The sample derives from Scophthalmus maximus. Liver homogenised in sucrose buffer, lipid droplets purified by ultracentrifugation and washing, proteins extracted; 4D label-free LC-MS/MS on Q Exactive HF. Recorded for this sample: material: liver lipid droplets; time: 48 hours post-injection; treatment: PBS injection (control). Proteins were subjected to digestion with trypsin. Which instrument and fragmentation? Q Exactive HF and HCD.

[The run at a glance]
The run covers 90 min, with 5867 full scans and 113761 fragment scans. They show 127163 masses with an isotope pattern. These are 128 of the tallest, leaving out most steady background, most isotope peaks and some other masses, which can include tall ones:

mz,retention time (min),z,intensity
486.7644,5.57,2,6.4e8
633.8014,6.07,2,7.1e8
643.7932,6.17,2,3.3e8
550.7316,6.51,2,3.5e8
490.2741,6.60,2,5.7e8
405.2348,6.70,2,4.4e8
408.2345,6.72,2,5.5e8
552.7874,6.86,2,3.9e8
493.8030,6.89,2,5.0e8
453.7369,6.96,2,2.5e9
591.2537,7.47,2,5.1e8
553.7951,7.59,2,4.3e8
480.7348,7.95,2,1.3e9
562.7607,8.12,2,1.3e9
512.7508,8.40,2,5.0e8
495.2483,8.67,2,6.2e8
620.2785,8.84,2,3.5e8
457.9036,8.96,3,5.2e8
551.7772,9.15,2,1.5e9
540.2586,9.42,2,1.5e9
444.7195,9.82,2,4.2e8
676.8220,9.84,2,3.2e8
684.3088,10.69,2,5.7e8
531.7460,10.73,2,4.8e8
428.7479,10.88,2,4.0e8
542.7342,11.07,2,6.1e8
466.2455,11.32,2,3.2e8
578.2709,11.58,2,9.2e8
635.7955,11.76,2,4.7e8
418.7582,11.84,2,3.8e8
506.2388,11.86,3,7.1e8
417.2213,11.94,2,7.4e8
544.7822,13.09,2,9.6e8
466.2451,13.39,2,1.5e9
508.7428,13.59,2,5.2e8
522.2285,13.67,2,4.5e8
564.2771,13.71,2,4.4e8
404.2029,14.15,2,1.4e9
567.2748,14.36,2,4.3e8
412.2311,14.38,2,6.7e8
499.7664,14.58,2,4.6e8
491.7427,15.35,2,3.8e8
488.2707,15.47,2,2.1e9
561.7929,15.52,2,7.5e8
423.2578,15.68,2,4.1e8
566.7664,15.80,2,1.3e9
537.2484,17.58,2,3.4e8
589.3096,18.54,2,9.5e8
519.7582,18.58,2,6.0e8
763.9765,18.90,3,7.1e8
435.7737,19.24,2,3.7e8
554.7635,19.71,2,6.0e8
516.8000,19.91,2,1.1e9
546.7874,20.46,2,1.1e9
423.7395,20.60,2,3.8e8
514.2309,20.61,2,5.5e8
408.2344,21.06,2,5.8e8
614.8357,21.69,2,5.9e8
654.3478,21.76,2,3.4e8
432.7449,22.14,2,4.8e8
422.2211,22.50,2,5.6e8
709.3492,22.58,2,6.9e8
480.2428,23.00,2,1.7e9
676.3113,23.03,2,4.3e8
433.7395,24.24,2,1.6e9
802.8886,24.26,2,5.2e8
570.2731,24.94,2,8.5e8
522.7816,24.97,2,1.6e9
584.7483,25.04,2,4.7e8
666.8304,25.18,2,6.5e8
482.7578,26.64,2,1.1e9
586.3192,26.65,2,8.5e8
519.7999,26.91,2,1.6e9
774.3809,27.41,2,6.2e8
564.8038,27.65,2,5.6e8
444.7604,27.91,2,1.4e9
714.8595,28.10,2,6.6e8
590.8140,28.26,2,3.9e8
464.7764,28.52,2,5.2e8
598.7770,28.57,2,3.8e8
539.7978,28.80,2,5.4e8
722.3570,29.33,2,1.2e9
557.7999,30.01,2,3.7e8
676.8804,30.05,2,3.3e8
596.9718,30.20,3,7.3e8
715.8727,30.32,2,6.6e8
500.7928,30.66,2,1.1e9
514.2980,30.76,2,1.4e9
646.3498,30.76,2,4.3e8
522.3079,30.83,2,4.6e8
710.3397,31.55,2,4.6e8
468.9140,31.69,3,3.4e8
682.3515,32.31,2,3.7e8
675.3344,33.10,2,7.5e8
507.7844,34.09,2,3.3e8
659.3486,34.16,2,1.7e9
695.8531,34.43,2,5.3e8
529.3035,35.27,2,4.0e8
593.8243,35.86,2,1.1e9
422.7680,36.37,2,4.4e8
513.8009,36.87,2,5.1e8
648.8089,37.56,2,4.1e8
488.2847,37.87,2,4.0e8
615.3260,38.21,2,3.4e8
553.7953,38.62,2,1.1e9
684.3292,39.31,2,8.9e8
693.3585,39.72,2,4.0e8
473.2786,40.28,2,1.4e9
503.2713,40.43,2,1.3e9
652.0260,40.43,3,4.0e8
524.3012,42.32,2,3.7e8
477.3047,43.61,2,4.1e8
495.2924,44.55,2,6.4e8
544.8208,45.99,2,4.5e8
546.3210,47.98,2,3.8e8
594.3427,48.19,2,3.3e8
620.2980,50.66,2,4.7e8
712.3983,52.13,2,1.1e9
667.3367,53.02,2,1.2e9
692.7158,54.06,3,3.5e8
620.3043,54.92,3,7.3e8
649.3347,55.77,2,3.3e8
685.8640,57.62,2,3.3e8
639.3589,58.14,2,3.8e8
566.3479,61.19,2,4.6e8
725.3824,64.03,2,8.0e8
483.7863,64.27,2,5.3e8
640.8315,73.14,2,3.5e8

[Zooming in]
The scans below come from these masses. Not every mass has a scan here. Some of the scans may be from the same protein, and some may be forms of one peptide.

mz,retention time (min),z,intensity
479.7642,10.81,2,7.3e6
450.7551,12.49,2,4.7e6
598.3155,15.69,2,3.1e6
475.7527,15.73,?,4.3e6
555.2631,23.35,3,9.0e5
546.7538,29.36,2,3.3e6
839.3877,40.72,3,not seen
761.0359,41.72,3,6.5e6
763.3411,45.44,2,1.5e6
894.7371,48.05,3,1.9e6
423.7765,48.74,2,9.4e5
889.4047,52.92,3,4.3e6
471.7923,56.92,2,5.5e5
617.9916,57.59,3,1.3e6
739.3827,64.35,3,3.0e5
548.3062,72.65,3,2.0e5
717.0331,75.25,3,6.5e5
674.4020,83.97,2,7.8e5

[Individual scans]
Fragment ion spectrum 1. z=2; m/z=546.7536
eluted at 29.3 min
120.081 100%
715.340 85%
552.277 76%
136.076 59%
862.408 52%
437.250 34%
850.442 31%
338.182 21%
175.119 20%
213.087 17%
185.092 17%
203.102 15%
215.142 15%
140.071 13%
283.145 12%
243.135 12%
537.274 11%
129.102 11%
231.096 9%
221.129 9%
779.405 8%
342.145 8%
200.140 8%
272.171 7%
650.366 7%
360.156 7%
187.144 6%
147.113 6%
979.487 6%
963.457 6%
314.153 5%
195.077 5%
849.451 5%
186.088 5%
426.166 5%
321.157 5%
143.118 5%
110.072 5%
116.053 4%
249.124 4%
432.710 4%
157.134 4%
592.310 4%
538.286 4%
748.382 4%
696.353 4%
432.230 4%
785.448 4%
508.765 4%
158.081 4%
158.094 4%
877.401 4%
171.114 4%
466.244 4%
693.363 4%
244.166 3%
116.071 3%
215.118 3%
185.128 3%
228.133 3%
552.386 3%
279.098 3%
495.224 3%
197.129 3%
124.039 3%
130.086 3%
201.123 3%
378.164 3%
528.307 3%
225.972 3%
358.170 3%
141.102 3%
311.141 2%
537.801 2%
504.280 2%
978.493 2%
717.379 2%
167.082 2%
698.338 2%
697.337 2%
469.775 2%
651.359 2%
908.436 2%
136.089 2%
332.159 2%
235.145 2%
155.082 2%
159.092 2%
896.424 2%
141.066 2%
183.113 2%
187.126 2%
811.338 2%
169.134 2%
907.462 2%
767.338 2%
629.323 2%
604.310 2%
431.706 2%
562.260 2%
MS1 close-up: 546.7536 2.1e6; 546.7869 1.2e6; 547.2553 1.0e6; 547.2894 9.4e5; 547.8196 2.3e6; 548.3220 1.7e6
Sequences that fit:
* ETFYDVYR [very high]
From: Small integral membrane protein 4 (F2P81_011460, A0A6A4SVN0)
Assignments:
120.081 Imm-F
136.076 Imm-Y
158.094 y1-NH3
175.119 y1
203.102 a2
213.087 b2-H2O
221.129 TF-CO internal
231.096 b2
249.124 TF internal
279.098 YD internal
283.145 FY-CO internal
311.141 FY internal
321.157 y2-NH3
338.182 y2
358.170 y5 2+
360.156 b3-H2O
378.164 b3
426.166 FYD internal
431.706 y6 2+
437.250 y3
552.277 y4
715.340 y5
862.408 y6
963.457 y7

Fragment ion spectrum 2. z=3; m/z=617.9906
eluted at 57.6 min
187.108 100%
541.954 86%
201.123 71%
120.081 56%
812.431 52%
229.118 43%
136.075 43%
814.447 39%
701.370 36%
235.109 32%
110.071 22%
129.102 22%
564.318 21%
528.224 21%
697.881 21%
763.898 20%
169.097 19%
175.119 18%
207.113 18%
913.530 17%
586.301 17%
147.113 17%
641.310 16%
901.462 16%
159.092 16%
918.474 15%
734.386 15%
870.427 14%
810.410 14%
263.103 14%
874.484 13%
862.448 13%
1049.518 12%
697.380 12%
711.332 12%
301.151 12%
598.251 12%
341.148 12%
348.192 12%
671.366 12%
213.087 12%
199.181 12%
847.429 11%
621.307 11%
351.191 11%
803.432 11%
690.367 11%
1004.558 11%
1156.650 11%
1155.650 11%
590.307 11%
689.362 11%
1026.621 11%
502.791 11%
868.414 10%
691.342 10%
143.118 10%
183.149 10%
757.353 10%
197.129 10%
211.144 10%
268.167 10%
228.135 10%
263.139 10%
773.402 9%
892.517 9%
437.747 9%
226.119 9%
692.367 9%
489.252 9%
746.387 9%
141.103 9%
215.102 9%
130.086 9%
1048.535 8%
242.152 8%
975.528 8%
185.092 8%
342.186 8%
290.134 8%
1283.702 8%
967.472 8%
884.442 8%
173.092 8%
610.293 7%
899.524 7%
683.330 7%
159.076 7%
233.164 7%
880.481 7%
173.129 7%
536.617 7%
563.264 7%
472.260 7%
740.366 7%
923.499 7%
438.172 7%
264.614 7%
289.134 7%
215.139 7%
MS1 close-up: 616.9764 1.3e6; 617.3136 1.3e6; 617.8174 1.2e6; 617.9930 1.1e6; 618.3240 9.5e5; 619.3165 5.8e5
Sequences that fit:
* VEPDQQEIVIHFLER [very high]
From: Putative nucleolar pre-ribosomal-associated protein 1 (SMAX5B_019929, A0A2U9B423)
Assignments:
110.071 Imm-H
120.081 Imm-F
175.119 y1
201.123 a2
229.118 b2
341.148 PDQ internal
342.186 y5-H2O 2+
351.191 y5 2+
541.954 y13 3+
564.318 y4
598.251 PDQQE internal
697.380 y11-H2O 2+
697.881 y11-NH3 2+
701.370 y5
711.332 PDQQEI internal
763.898 y12 2+
803.432 y13-H2O 2+
812.431 y13 2+
814.447 y6
913.530 y7
1026.621 y8
1155.650 y9
1156.650 y9 iso1
1283.702 y10

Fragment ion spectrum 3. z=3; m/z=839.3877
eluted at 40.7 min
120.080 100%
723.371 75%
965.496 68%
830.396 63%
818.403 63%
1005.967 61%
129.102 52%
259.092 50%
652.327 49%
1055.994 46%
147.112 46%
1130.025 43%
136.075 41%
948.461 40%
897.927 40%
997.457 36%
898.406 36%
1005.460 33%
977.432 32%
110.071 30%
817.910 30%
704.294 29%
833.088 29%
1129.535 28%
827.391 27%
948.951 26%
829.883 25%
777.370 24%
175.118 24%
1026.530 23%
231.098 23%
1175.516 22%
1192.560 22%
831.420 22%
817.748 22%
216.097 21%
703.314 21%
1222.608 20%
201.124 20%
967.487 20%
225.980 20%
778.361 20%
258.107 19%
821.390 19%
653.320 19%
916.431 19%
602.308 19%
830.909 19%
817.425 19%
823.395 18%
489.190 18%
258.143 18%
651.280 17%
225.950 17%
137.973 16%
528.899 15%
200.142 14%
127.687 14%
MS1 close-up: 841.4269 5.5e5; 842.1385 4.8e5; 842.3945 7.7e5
Sequences that fit:
* EEFTNTC(cam)PSDKEIEIAYGDVAK [high]
From: a variant or close relative of Chloride intracellular channel protein (A0A8D3BRS4)
Assignments:
120.080 Imm-F
129.102 y1-H2O
136.075 Imm-Y
147.112 y1
201.124 y2-NH3
216.097 TN internal
231.098 a2
258.143 KE internal
259.092 b2
489.190 b4-H2O
652.327 y6
704.294 b6-H2O
723.371 y7
817.910 y15 2+
897.927 y16 2+
948.461 y17 2+
965.496 y9
1005.460 y18 2+
1005.967 y18 2+ iso1
1055.994 y19 2+
1129.535 y20 2+

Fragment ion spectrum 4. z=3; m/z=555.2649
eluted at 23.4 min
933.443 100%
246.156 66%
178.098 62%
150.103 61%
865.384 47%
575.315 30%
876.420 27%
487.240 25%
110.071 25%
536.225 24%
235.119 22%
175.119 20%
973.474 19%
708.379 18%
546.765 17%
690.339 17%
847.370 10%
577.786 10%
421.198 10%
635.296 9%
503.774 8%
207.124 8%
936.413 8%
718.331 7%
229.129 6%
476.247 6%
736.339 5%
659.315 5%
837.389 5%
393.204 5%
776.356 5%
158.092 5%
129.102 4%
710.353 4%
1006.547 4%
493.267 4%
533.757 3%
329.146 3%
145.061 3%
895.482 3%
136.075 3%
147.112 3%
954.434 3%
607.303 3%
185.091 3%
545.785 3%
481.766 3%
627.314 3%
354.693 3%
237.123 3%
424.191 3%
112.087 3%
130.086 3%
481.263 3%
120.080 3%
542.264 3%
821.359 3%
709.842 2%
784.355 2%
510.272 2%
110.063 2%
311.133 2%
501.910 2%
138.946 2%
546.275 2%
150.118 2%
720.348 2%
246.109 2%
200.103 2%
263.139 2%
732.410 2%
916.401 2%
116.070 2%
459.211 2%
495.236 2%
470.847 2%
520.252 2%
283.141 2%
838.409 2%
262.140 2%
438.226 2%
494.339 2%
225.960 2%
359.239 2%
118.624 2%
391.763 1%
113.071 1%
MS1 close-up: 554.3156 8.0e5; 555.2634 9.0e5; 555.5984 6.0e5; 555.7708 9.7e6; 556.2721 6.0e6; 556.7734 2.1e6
Sequences that fit: none found

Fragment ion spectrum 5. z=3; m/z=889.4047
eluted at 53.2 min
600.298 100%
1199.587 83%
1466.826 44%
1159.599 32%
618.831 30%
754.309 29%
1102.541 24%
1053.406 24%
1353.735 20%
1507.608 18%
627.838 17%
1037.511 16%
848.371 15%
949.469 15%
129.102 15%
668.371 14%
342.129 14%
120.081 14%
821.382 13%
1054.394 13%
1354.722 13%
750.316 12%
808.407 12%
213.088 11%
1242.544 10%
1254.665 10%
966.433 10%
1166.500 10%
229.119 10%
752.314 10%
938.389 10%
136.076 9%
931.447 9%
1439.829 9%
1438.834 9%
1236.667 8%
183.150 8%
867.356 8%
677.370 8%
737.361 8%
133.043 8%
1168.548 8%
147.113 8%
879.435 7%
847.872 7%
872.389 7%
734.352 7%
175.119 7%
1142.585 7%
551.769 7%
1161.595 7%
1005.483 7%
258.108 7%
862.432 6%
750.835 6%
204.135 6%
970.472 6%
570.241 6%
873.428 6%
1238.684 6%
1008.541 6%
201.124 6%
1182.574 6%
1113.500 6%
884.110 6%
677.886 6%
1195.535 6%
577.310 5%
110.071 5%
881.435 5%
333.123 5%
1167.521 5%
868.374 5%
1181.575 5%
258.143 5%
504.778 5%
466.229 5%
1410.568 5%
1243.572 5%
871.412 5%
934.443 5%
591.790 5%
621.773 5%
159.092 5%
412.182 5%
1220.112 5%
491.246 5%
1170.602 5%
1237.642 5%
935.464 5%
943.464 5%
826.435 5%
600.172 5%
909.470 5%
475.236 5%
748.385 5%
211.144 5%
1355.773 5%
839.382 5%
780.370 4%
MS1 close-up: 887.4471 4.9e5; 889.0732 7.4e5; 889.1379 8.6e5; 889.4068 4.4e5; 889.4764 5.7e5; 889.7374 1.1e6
Sequences that fit:
* KLDDYLNSPLPDEIDADSMEEEK [very high]
From: Chloride intracellular channel protein (A0A8D3BRS4)
Assignments:
129.102 y1-H2O
136.076 Imm-Y
147.113 y1
258.143 y2-H2O
342.129 PDE internal
466.229 b8-H2O 2+
475.236 b8 2+
570.241 PDEID internal
748.385 b6
752.314 y6
754.309 y13 2+
862.432 b7
867.356 y7
931.447 b8-H2O
938.389 y8
949.469 b8
1053.406 y9
1142.585 b10-NH3
1159.599 b10
1166.500 y10
1410.568 y12
1507.608 y13
Likely also present: LDVGSDVRPTLTVLPPSSEELQQGK (3+), giving y2 204.135, b2 229.119, y9 1005.483, y10 1102.541, y11 1199.587, b12 1254.665, b13 1353.735, b14 1466.826

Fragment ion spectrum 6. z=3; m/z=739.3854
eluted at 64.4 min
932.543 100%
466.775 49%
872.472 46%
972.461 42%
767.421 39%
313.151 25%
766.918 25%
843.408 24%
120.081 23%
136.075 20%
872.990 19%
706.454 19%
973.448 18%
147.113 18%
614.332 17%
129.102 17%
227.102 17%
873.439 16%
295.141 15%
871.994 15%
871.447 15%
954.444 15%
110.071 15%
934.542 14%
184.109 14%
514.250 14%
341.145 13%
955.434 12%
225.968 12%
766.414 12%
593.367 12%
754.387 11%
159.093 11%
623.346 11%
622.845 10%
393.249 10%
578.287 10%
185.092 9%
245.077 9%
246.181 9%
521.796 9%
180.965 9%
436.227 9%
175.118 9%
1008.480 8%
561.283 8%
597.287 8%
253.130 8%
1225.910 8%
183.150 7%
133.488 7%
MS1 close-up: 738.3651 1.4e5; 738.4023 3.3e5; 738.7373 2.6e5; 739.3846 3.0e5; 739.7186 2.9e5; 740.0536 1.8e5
Sequences that fit:
* TPESVTLDEPSQPEISLFVK [high]
From: Chloride intracellular channel protein (A0A8D3BRS4)
Assignments:
120.081 Imm-F
129.102 y1-H2O
147.113 y1
185.092 PS internal
227.102 PE internal
245.077 DE internal
246.181 y2
295.141 PSQ-H2O internal
313.151 PSQ internal
393.249 y3
466.775 y8 2+
514.250 b5
521.796 y9-H2O 2+
593.367 y5
597.287 b6-H2O
614.332 y11-NH3 2+
622.845 y11 2+
623.346 y11 2+ iso1
706.454 y6
843.408 b8
932.543 y8
954.444 b9-H2O
972.461 b9

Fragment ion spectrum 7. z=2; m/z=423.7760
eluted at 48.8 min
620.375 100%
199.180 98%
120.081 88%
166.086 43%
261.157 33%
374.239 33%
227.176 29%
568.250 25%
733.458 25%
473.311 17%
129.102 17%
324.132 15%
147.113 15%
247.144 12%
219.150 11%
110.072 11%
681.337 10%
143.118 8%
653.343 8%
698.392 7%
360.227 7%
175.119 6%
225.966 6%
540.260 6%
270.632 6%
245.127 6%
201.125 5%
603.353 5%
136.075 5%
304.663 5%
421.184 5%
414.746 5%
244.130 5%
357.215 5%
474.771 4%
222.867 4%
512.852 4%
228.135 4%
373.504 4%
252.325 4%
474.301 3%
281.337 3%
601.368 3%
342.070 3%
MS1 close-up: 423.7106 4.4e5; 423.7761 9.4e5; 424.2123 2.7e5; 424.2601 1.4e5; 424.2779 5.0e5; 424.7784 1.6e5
Sequences that fit:
* LLFVLNK [low]
* LIFVLNK [low]
From: Nucleolar GTP-binding protein 2 (GNL2, A0A8D2ZPX7)
Assignments, assuming the first:
120.081 Imm-F
129.102 y1-H2O
147.113 y1
199.180 a2
219.150 FV-CO internal
227.176 b2
228.135 LN internal
244.130 y2-NH3
247.144 FV internal
261.157 y2
357.215 y3-NH3
360.227 LFV internal
374.239 b3
473.311 b4
603.353 y5-NH3
620.375 y5
733.458 y6

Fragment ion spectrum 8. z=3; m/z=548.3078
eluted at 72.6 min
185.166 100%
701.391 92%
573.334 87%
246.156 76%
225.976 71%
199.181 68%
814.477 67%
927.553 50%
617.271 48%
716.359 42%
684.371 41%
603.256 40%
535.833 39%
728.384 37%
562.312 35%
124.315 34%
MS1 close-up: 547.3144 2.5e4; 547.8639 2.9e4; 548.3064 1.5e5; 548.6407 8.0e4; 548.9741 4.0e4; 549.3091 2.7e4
Sequences that fit:
* VIDSSDVIIQVLDAR [high]
From: Nucleolar GTP-binding protein 2 (GNL2, A0A8D2ZPX7)
Assignments:
185.166 a2
246.156 y2
573.334 y5
617.271 b6
684.371 y6-NH3
701.391 y6
814.477 y7
927.553 y8

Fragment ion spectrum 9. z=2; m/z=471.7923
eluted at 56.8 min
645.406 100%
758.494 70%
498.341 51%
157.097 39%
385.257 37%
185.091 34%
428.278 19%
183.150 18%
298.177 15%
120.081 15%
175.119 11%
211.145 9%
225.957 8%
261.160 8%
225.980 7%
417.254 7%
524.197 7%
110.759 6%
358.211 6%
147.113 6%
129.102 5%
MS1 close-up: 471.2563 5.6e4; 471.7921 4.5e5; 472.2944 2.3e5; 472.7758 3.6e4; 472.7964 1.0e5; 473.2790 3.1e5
Sequences that fit:
* SPLFLPLR [very high]
From: [heparan sulfate]-glucosamine N-sulfotransferase (SMAX5B_008747, A0A2U9CFM0)
Assignments:
120.081 Imm-F
157.097 a2
175.119 y1
183.150 PL-CO internal
185.091 b2
211.145 PL internal
261.160 LF internal
298.177 b3
358.211 PLF internal
385.257 y3
428.278 y7 2+
498.341 y4
645.406 y5
758.494 y6

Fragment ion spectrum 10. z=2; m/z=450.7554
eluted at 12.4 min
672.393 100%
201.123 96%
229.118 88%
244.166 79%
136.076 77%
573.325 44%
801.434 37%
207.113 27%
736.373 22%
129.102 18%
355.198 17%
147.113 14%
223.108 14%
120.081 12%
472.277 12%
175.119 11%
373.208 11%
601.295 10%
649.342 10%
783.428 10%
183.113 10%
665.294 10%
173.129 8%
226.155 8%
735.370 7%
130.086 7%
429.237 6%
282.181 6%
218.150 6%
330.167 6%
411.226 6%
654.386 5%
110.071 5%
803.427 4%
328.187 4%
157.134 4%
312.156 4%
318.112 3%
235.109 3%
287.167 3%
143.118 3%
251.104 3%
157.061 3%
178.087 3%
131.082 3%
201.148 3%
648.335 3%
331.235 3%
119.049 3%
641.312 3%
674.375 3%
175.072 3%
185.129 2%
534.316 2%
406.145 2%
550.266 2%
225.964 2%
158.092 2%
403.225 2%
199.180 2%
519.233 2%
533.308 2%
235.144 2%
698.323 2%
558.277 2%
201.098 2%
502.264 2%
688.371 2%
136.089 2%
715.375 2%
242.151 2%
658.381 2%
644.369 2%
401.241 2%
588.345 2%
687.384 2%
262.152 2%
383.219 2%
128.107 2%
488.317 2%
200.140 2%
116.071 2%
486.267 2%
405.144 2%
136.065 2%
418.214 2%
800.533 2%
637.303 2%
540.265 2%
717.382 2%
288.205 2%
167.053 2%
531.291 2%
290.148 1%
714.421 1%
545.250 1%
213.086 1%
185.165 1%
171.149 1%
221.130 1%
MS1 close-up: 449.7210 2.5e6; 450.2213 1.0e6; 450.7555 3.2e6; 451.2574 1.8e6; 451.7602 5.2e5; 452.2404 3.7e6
Sequences that fit:
* VEVTVEPK [very high]
From: Chloride intracellular channel protein (A0A8D3BRS4)
Assignments:
129.102 y1-H2O
130.086 y1-NH3
147.113 y1
201.123 a2
226.155 y2-H2O
229.118 b2
244.166 y2
287.167 y5 2+
312.156 EVT-H2O internal
328.187 b3
330.167 EVT internal
355.198 y3-H2O
373.208 y3
401.241 a4
411.226 b4-H2O
429.237 b4
472.277 y4
573.325 y5
654.386 y6-H2O
672.393 y6
783.428 y7-H2O
801.434 y7

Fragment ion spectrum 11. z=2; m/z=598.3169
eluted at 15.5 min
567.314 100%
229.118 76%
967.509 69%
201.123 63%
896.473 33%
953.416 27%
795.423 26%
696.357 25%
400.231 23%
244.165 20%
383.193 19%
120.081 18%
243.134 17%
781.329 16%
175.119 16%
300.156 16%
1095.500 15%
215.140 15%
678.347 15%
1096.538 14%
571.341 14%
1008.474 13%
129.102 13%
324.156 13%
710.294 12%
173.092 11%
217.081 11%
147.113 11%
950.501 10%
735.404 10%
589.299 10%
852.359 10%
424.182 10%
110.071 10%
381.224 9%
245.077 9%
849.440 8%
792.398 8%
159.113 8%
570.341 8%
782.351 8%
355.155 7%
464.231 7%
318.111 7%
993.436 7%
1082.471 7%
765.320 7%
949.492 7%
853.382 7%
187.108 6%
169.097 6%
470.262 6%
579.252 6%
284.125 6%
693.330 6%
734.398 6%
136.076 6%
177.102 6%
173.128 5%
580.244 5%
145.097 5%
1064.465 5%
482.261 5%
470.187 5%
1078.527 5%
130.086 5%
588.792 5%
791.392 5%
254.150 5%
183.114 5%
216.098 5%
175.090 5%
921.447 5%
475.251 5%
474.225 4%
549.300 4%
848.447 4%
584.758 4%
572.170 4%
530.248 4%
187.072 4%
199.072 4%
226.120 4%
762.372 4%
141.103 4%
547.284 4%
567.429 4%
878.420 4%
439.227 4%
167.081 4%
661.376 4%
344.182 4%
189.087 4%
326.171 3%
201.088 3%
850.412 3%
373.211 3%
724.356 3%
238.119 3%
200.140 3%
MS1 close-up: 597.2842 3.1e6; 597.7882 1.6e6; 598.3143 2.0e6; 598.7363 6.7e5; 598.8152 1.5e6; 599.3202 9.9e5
Sequences that fit:
* VEATVEPPEPK [very high]
From: Chloride intracellular channel protein (A0A8D3BRS4)
Assignments:
129.102 y1-H2O
130.086 y1-NH3
145.097 AT-CO internal
147.113 y1
173.092 AT internal
201.088 EA internal
201.123 a2
229.118 b2
244.165 y2
300.156 b3
324.156 EPP internal
326.171 VEP internal
373.211 y3
383.193 b4-H2O
470.262 y4
475.251 y9-H2O 2+
482.261 b5-H2O
549.300 y5-H2O
567.314 y5
678.347 y6-H2O
696.357 y6
795.423 y7
896.473 y8
949.492 y9-H2O
967.509 y9

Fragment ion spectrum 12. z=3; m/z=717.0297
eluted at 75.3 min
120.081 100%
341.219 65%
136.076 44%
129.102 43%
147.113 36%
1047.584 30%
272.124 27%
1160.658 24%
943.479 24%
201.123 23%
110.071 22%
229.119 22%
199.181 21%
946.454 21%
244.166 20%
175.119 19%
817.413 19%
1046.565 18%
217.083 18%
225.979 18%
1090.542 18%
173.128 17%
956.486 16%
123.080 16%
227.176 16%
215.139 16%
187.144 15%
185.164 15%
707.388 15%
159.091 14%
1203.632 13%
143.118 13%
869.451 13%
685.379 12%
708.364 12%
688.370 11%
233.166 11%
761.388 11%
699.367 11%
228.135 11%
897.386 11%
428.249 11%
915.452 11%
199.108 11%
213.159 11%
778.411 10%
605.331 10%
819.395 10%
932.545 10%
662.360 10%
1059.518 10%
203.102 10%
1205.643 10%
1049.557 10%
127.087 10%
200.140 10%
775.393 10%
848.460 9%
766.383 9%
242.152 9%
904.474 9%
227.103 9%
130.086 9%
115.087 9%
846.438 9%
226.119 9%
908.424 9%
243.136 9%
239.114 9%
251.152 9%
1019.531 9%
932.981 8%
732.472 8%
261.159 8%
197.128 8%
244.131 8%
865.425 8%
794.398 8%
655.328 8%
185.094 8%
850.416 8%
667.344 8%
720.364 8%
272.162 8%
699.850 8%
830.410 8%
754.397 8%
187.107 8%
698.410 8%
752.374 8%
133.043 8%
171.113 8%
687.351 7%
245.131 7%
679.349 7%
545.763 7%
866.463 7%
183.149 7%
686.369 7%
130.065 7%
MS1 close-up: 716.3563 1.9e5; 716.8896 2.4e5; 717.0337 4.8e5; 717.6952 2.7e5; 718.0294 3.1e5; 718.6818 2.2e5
Sequences that fit:
* TDINKIEEFLEEM(ox)LSPPK [very high]
From: Chloride intracellular channel protein (A0A8D3BRS4)
Assignments:
120.081 Imm-F
129.102 y1-H2O
130.086 y1-NH3
147.113 y1
171.113 y3 2+
217.083 b2
244.166 y2
341.219 y3
428.249 y4
688.370 y6
817.413 y7
943.479 b8
946.454 y8
1090.542 b9
1203.632 b10

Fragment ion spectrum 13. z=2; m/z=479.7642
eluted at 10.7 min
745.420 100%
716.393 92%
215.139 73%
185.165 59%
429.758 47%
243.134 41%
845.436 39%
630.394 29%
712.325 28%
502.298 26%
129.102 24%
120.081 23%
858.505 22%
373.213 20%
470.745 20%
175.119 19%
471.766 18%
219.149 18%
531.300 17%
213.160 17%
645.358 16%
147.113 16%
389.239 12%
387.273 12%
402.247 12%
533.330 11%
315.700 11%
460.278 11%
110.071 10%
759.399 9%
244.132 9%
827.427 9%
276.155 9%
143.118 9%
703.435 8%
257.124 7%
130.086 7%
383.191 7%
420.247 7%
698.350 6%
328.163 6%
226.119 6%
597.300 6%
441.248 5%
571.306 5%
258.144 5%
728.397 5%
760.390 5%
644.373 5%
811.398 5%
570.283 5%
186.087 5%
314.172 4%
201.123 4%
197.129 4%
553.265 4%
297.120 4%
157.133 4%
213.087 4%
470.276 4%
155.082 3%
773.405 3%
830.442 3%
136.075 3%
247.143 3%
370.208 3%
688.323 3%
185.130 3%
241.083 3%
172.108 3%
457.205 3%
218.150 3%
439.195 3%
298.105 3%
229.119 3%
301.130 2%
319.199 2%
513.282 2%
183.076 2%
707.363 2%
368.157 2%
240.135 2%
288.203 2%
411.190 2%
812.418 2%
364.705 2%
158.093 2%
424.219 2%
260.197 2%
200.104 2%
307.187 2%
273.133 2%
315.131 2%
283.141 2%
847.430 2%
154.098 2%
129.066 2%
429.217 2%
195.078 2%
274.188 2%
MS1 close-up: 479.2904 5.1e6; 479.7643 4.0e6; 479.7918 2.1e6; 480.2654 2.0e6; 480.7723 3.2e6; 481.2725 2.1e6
Sequences that fit:
* LEANAALEK [very high]
From: Chloride intracellular channel protein (A0A8D3BRS4)
Assignments:
129.102 y1-H2O
130.086 y1-NH3
147.113 y1
215.139 a2
243.134 b2
257.124 ANA internal
258.144 y2-H2O
276.155 y2
314.172 b3
328.163 ANAA internal
370.208 NAAL internal
389.239 y3
411.190 b4-NH3
460.278 y4
553.265 b6-NH3
570.283 b6
645.358 y6
716.393 y7
812.418 b8
827.427 y8-H2O
845.436 y8
Likely also present: QADLEGAVR (2+), giving y1 175.119, b2 200.104, y2 274.188, b3 315.131, y4 402.247, y6 644.373, y7 759.399, y8 830.442

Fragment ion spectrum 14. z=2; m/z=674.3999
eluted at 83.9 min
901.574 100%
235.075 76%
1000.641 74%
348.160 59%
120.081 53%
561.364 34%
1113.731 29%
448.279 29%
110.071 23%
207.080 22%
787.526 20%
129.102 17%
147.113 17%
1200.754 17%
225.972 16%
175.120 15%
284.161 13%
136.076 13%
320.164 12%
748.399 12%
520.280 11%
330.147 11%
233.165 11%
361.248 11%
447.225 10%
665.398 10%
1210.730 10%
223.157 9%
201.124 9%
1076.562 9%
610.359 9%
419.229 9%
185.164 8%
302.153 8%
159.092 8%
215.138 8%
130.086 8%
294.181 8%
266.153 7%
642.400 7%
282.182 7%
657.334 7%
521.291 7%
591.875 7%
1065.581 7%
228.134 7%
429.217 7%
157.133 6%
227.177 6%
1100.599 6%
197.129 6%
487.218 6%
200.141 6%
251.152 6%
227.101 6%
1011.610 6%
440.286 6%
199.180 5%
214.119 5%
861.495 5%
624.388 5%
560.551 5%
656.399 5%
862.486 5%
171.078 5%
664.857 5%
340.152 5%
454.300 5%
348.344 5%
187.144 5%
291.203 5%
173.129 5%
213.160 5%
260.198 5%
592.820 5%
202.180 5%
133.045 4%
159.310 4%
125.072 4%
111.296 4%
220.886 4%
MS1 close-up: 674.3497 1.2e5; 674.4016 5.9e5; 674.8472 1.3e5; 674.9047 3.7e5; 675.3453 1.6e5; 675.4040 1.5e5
Sequences that fit:
* M(ox)SLVNLILSTLK [very high]
From: Putative nucleolar pre-ribosomal-associated protein 1 (SMAX5B_019929, A0A2U9B423)
Assignments:
129.102 y1-H2O
130.086 y1-NH3
147.113 y1
171.078 b2-CH4SO
173.129 SL-CO internal
185.164 LV-CO internal
187.144 TL-CO internal
197.129 TL-H2O internal
199.180 LI-CO internal
200.141 NL-CO internal
201.124 SL internal
207.080 a2
213.160 LV internal
214.119 VN internal
215.138 TL internal
227.177 LI internal
228.134 NL internal
235.075 b2
260.198 y2
284.161 b3-CH4SO
320.164 a3
330.147 b3-H2O
348.160 b3
361.248 y3
429.217 b4-H2O
440.286 LVNL internal
447.225 b4
448.279 y4
454.300 NLIL internal
561.364 y5
591.875 y11-H2O 2+
610.359 b6-CH4SO
642.400 precursor-CH4SO 2+
657.334 b6-NH3
665.398 precursor-H2O 2+
787.526 y7
901.574 y8
1000.641 y9
1113.731 y10
1200.754 y11

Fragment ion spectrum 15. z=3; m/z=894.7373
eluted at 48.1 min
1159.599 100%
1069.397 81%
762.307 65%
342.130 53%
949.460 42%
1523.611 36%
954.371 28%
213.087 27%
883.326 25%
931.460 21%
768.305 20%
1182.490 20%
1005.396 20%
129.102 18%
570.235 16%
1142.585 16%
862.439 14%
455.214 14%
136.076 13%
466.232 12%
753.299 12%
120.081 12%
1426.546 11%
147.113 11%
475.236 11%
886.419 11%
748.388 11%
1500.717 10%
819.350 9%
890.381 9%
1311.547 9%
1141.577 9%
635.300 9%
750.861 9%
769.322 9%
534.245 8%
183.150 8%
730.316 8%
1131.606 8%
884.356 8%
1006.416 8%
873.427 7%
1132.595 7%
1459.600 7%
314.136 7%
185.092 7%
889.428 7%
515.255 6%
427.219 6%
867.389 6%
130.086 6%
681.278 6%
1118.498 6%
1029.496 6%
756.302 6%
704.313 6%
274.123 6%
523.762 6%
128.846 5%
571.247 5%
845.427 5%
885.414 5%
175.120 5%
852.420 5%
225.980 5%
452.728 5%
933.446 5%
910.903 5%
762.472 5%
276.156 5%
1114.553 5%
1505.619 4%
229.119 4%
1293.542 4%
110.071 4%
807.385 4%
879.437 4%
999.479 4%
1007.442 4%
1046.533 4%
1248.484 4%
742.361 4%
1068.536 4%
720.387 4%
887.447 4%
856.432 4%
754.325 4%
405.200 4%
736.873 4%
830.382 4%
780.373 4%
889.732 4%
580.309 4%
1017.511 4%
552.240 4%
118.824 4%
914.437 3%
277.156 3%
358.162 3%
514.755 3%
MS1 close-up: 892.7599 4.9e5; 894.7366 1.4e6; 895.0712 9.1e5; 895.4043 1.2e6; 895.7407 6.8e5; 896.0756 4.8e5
Compared with scan 5, this peptide measures about 16.00 Da heavier. Recurring here: scan 5's b6, b7, b8, b8 2+, b10 and y1. Moved by the same mass: that scan's y6 to 768.305, y8 to 954.371, y9 to 1069.397, y10 to 1182.490, y12 to 1426.546.
Sequences that fit:
* KLDDYLNSPLPDEIDADSM(ox)EEEK [very high]
From: Chloride intracellular channel protein (A0A8D3BRS4)
Assignments:
129.102 y1-H2O
130.086 y1-NH3
136.076 Imm-Y
147.113 y1
185.092 SP internal
213.087 PD internal
229.119 LD internal
276.156 y2
277.156 YL internal
342.130 PDE internal
358.162 DEI internal
405.200 y3
455.214 b4-NH3
466.232 b8-H2O 2+
475.236 b8 2+
514.755 b9-H2O 2+
515.255 b9-NH3 2+
523.762 b9 2+
534.245 y4
580.309 b10 2+
635.300 b5
681.278 y5
704.313 y6-CH4SO
742.361 b13-NH3 2+
748.388 b6
750.861 b13 2+
753.299 y13-H2O 2+
762.307 y13 2+
768.305 y6
862.439 b7
867.389 y15 2+
883.326 y7
890.381 y8-CH4SO
910.903 y16 2+
931.460 b8-H2O
949.460 b8
954.371 y8
1005.396 y9-CH4SO
1029.496 b9-NH3
1046.533 b9
1069.397 y9
1131.606 a10
1141.577 b10-H2O
1142.585 b10-NH3
1159.599 b10
1182.490 y10
1311.547 y11
1426.546 y12
1459.600 y13-CH4SO
1500.717 b13
1505.619 y13-H2O
1523.611 y13

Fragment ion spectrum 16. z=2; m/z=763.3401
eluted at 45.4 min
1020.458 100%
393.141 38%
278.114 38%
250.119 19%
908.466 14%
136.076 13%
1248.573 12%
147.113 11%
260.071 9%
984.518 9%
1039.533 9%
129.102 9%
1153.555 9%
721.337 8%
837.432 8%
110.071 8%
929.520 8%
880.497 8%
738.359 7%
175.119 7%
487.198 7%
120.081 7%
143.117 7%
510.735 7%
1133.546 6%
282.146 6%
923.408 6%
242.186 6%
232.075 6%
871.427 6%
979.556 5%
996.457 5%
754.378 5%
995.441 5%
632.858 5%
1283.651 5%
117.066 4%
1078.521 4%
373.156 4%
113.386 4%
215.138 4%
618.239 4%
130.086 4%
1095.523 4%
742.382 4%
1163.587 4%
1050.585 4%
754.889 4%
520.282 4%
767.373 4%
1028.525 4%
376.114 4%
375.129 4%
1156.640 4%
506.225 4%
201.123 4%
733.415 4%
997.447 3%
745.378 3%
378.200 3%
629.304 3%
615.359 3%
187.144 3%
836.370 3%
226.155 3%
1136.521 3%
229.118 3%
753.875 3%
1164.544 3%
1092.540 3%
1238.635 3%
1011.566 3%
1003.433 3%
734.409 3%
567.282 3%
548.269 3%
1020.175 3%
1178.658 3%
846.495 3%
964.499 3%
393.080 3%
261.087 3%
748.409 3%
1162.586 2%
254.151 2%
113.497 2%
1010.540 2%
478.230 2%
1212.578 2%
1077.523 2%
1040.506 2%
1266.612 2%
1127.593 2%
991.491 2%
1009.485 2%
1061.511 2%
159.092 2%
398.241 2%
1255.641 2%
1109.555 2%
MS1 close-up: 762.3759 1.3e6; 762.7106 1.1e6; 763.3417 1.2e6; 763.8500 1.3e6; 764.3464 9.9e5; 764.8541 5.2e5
Sequences that fit:
* NYDIPSDMTGAWR [very high]
From: Chloride intracellular channel protein (A0A8D3BRS4)
Assignments:
136.076 Imm-Y
159.092 Imm-W
175.119 y1
201.123 DI-CO internal
229.118 DI internal
250.119 a2
261.087 b2-NH3
278.114 b2
375.129 b3-H2O
376.114 b3-NH3
393.141 b3
478.230 a4
506.225 b4
510.735 y9 2+
567.282 y10 2+
721.337 y6
836.370 y7
923.408 y8
1003.433 y9-NH3
1020.458 y9
1133.546 y10
1248.573 y11

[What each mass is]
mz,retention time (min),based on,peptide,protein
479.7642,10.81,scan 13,LEANAALEK,Chloride intracellular channel protein (A0A8D3BRS4)
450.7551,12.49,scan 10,VEVTVEPK,Chloride intracellular channel protein (A0A8D3BRS4)
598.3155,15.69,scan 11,VEATVEPPEPK,Chloride intracellular channel protein (A0A8D3BRS4)
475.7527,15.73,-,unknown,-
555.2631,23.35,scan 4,unknown,-
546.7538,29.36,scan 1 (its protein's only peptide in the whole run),ETFYDVYR,Small integral membrane protein 4 (A0A6A4SVN0) (rests on one peptide)
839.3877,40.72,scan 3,EEFTNTC(cam)PSDKEIEIAYGDVAK,a variant or close relative of Chloride intracellular channel protein (A0A8D3BRS4)
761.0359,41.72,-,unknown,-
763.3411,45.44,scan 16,NYDIPSDMTGAWR,Chloride intracellular channel protein (A0A8D3BRS4)
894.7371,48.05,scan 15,KLDDYLNSPLPDEIDADSM(ox)EEEK,Chloride intracellular channel protein (A0A8D3BRS4)
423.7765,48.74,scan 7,LLFVLNK (I or L uncertain),GNL2
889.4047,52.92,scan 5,KLDDYLNSPLPDEIDADSMEEEK,Chloride intracellular channel protein (A0A8D3BRS4)
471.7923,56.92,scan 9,SPLFLPLR,[heparan sulfate]-glucosamine N-sulfotransferase (A0A2U9CFM0)
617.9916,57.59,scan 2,VEPDQQEIVIHFLER,Putative nucleolar pre-ribosomal-associated protein 1 (A0A2U9B423)
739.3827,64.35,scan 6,TPESVTLDEPSQPEISLFVK,Chloride intracellular channel protein (A0A8D3BRS4)
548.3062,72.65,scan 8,VIDSSDVIIQVLDAR,GNL2
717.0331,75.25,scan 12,TDINKIEEFLEEM(ox)LSPPK,Chloride intracellular channel protein (A0A8D3BRS4)
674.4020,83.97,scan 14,M(ox)SLVNLILSTLK,Putative nucleolar pre-ribosomal-associated protein 1 (A0A2U9B423)

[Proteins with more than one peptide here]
- Scans 2 and 14: 2 peptides of Putative nucleolar pre-ribosomal-associated protein 1 (SMAX5B_019929, A0A2U9B423). These scans cover residues 231-242 and 686-700 of its 2260 residues.
- Scans 3, 5, 6, 10, 11, 12, 13, 15 and 16: 8 peptides of Chloride intracellular channel protein (A0A8D3BRS4) or of its close relatives.
- Scans 7 and 8: 2 peptides of Nucleolar GTP-binding protein 2 (GNL2, A0A8D2ZPX7). These scans cover residues 213-227 and 250-256 of its 746 residues.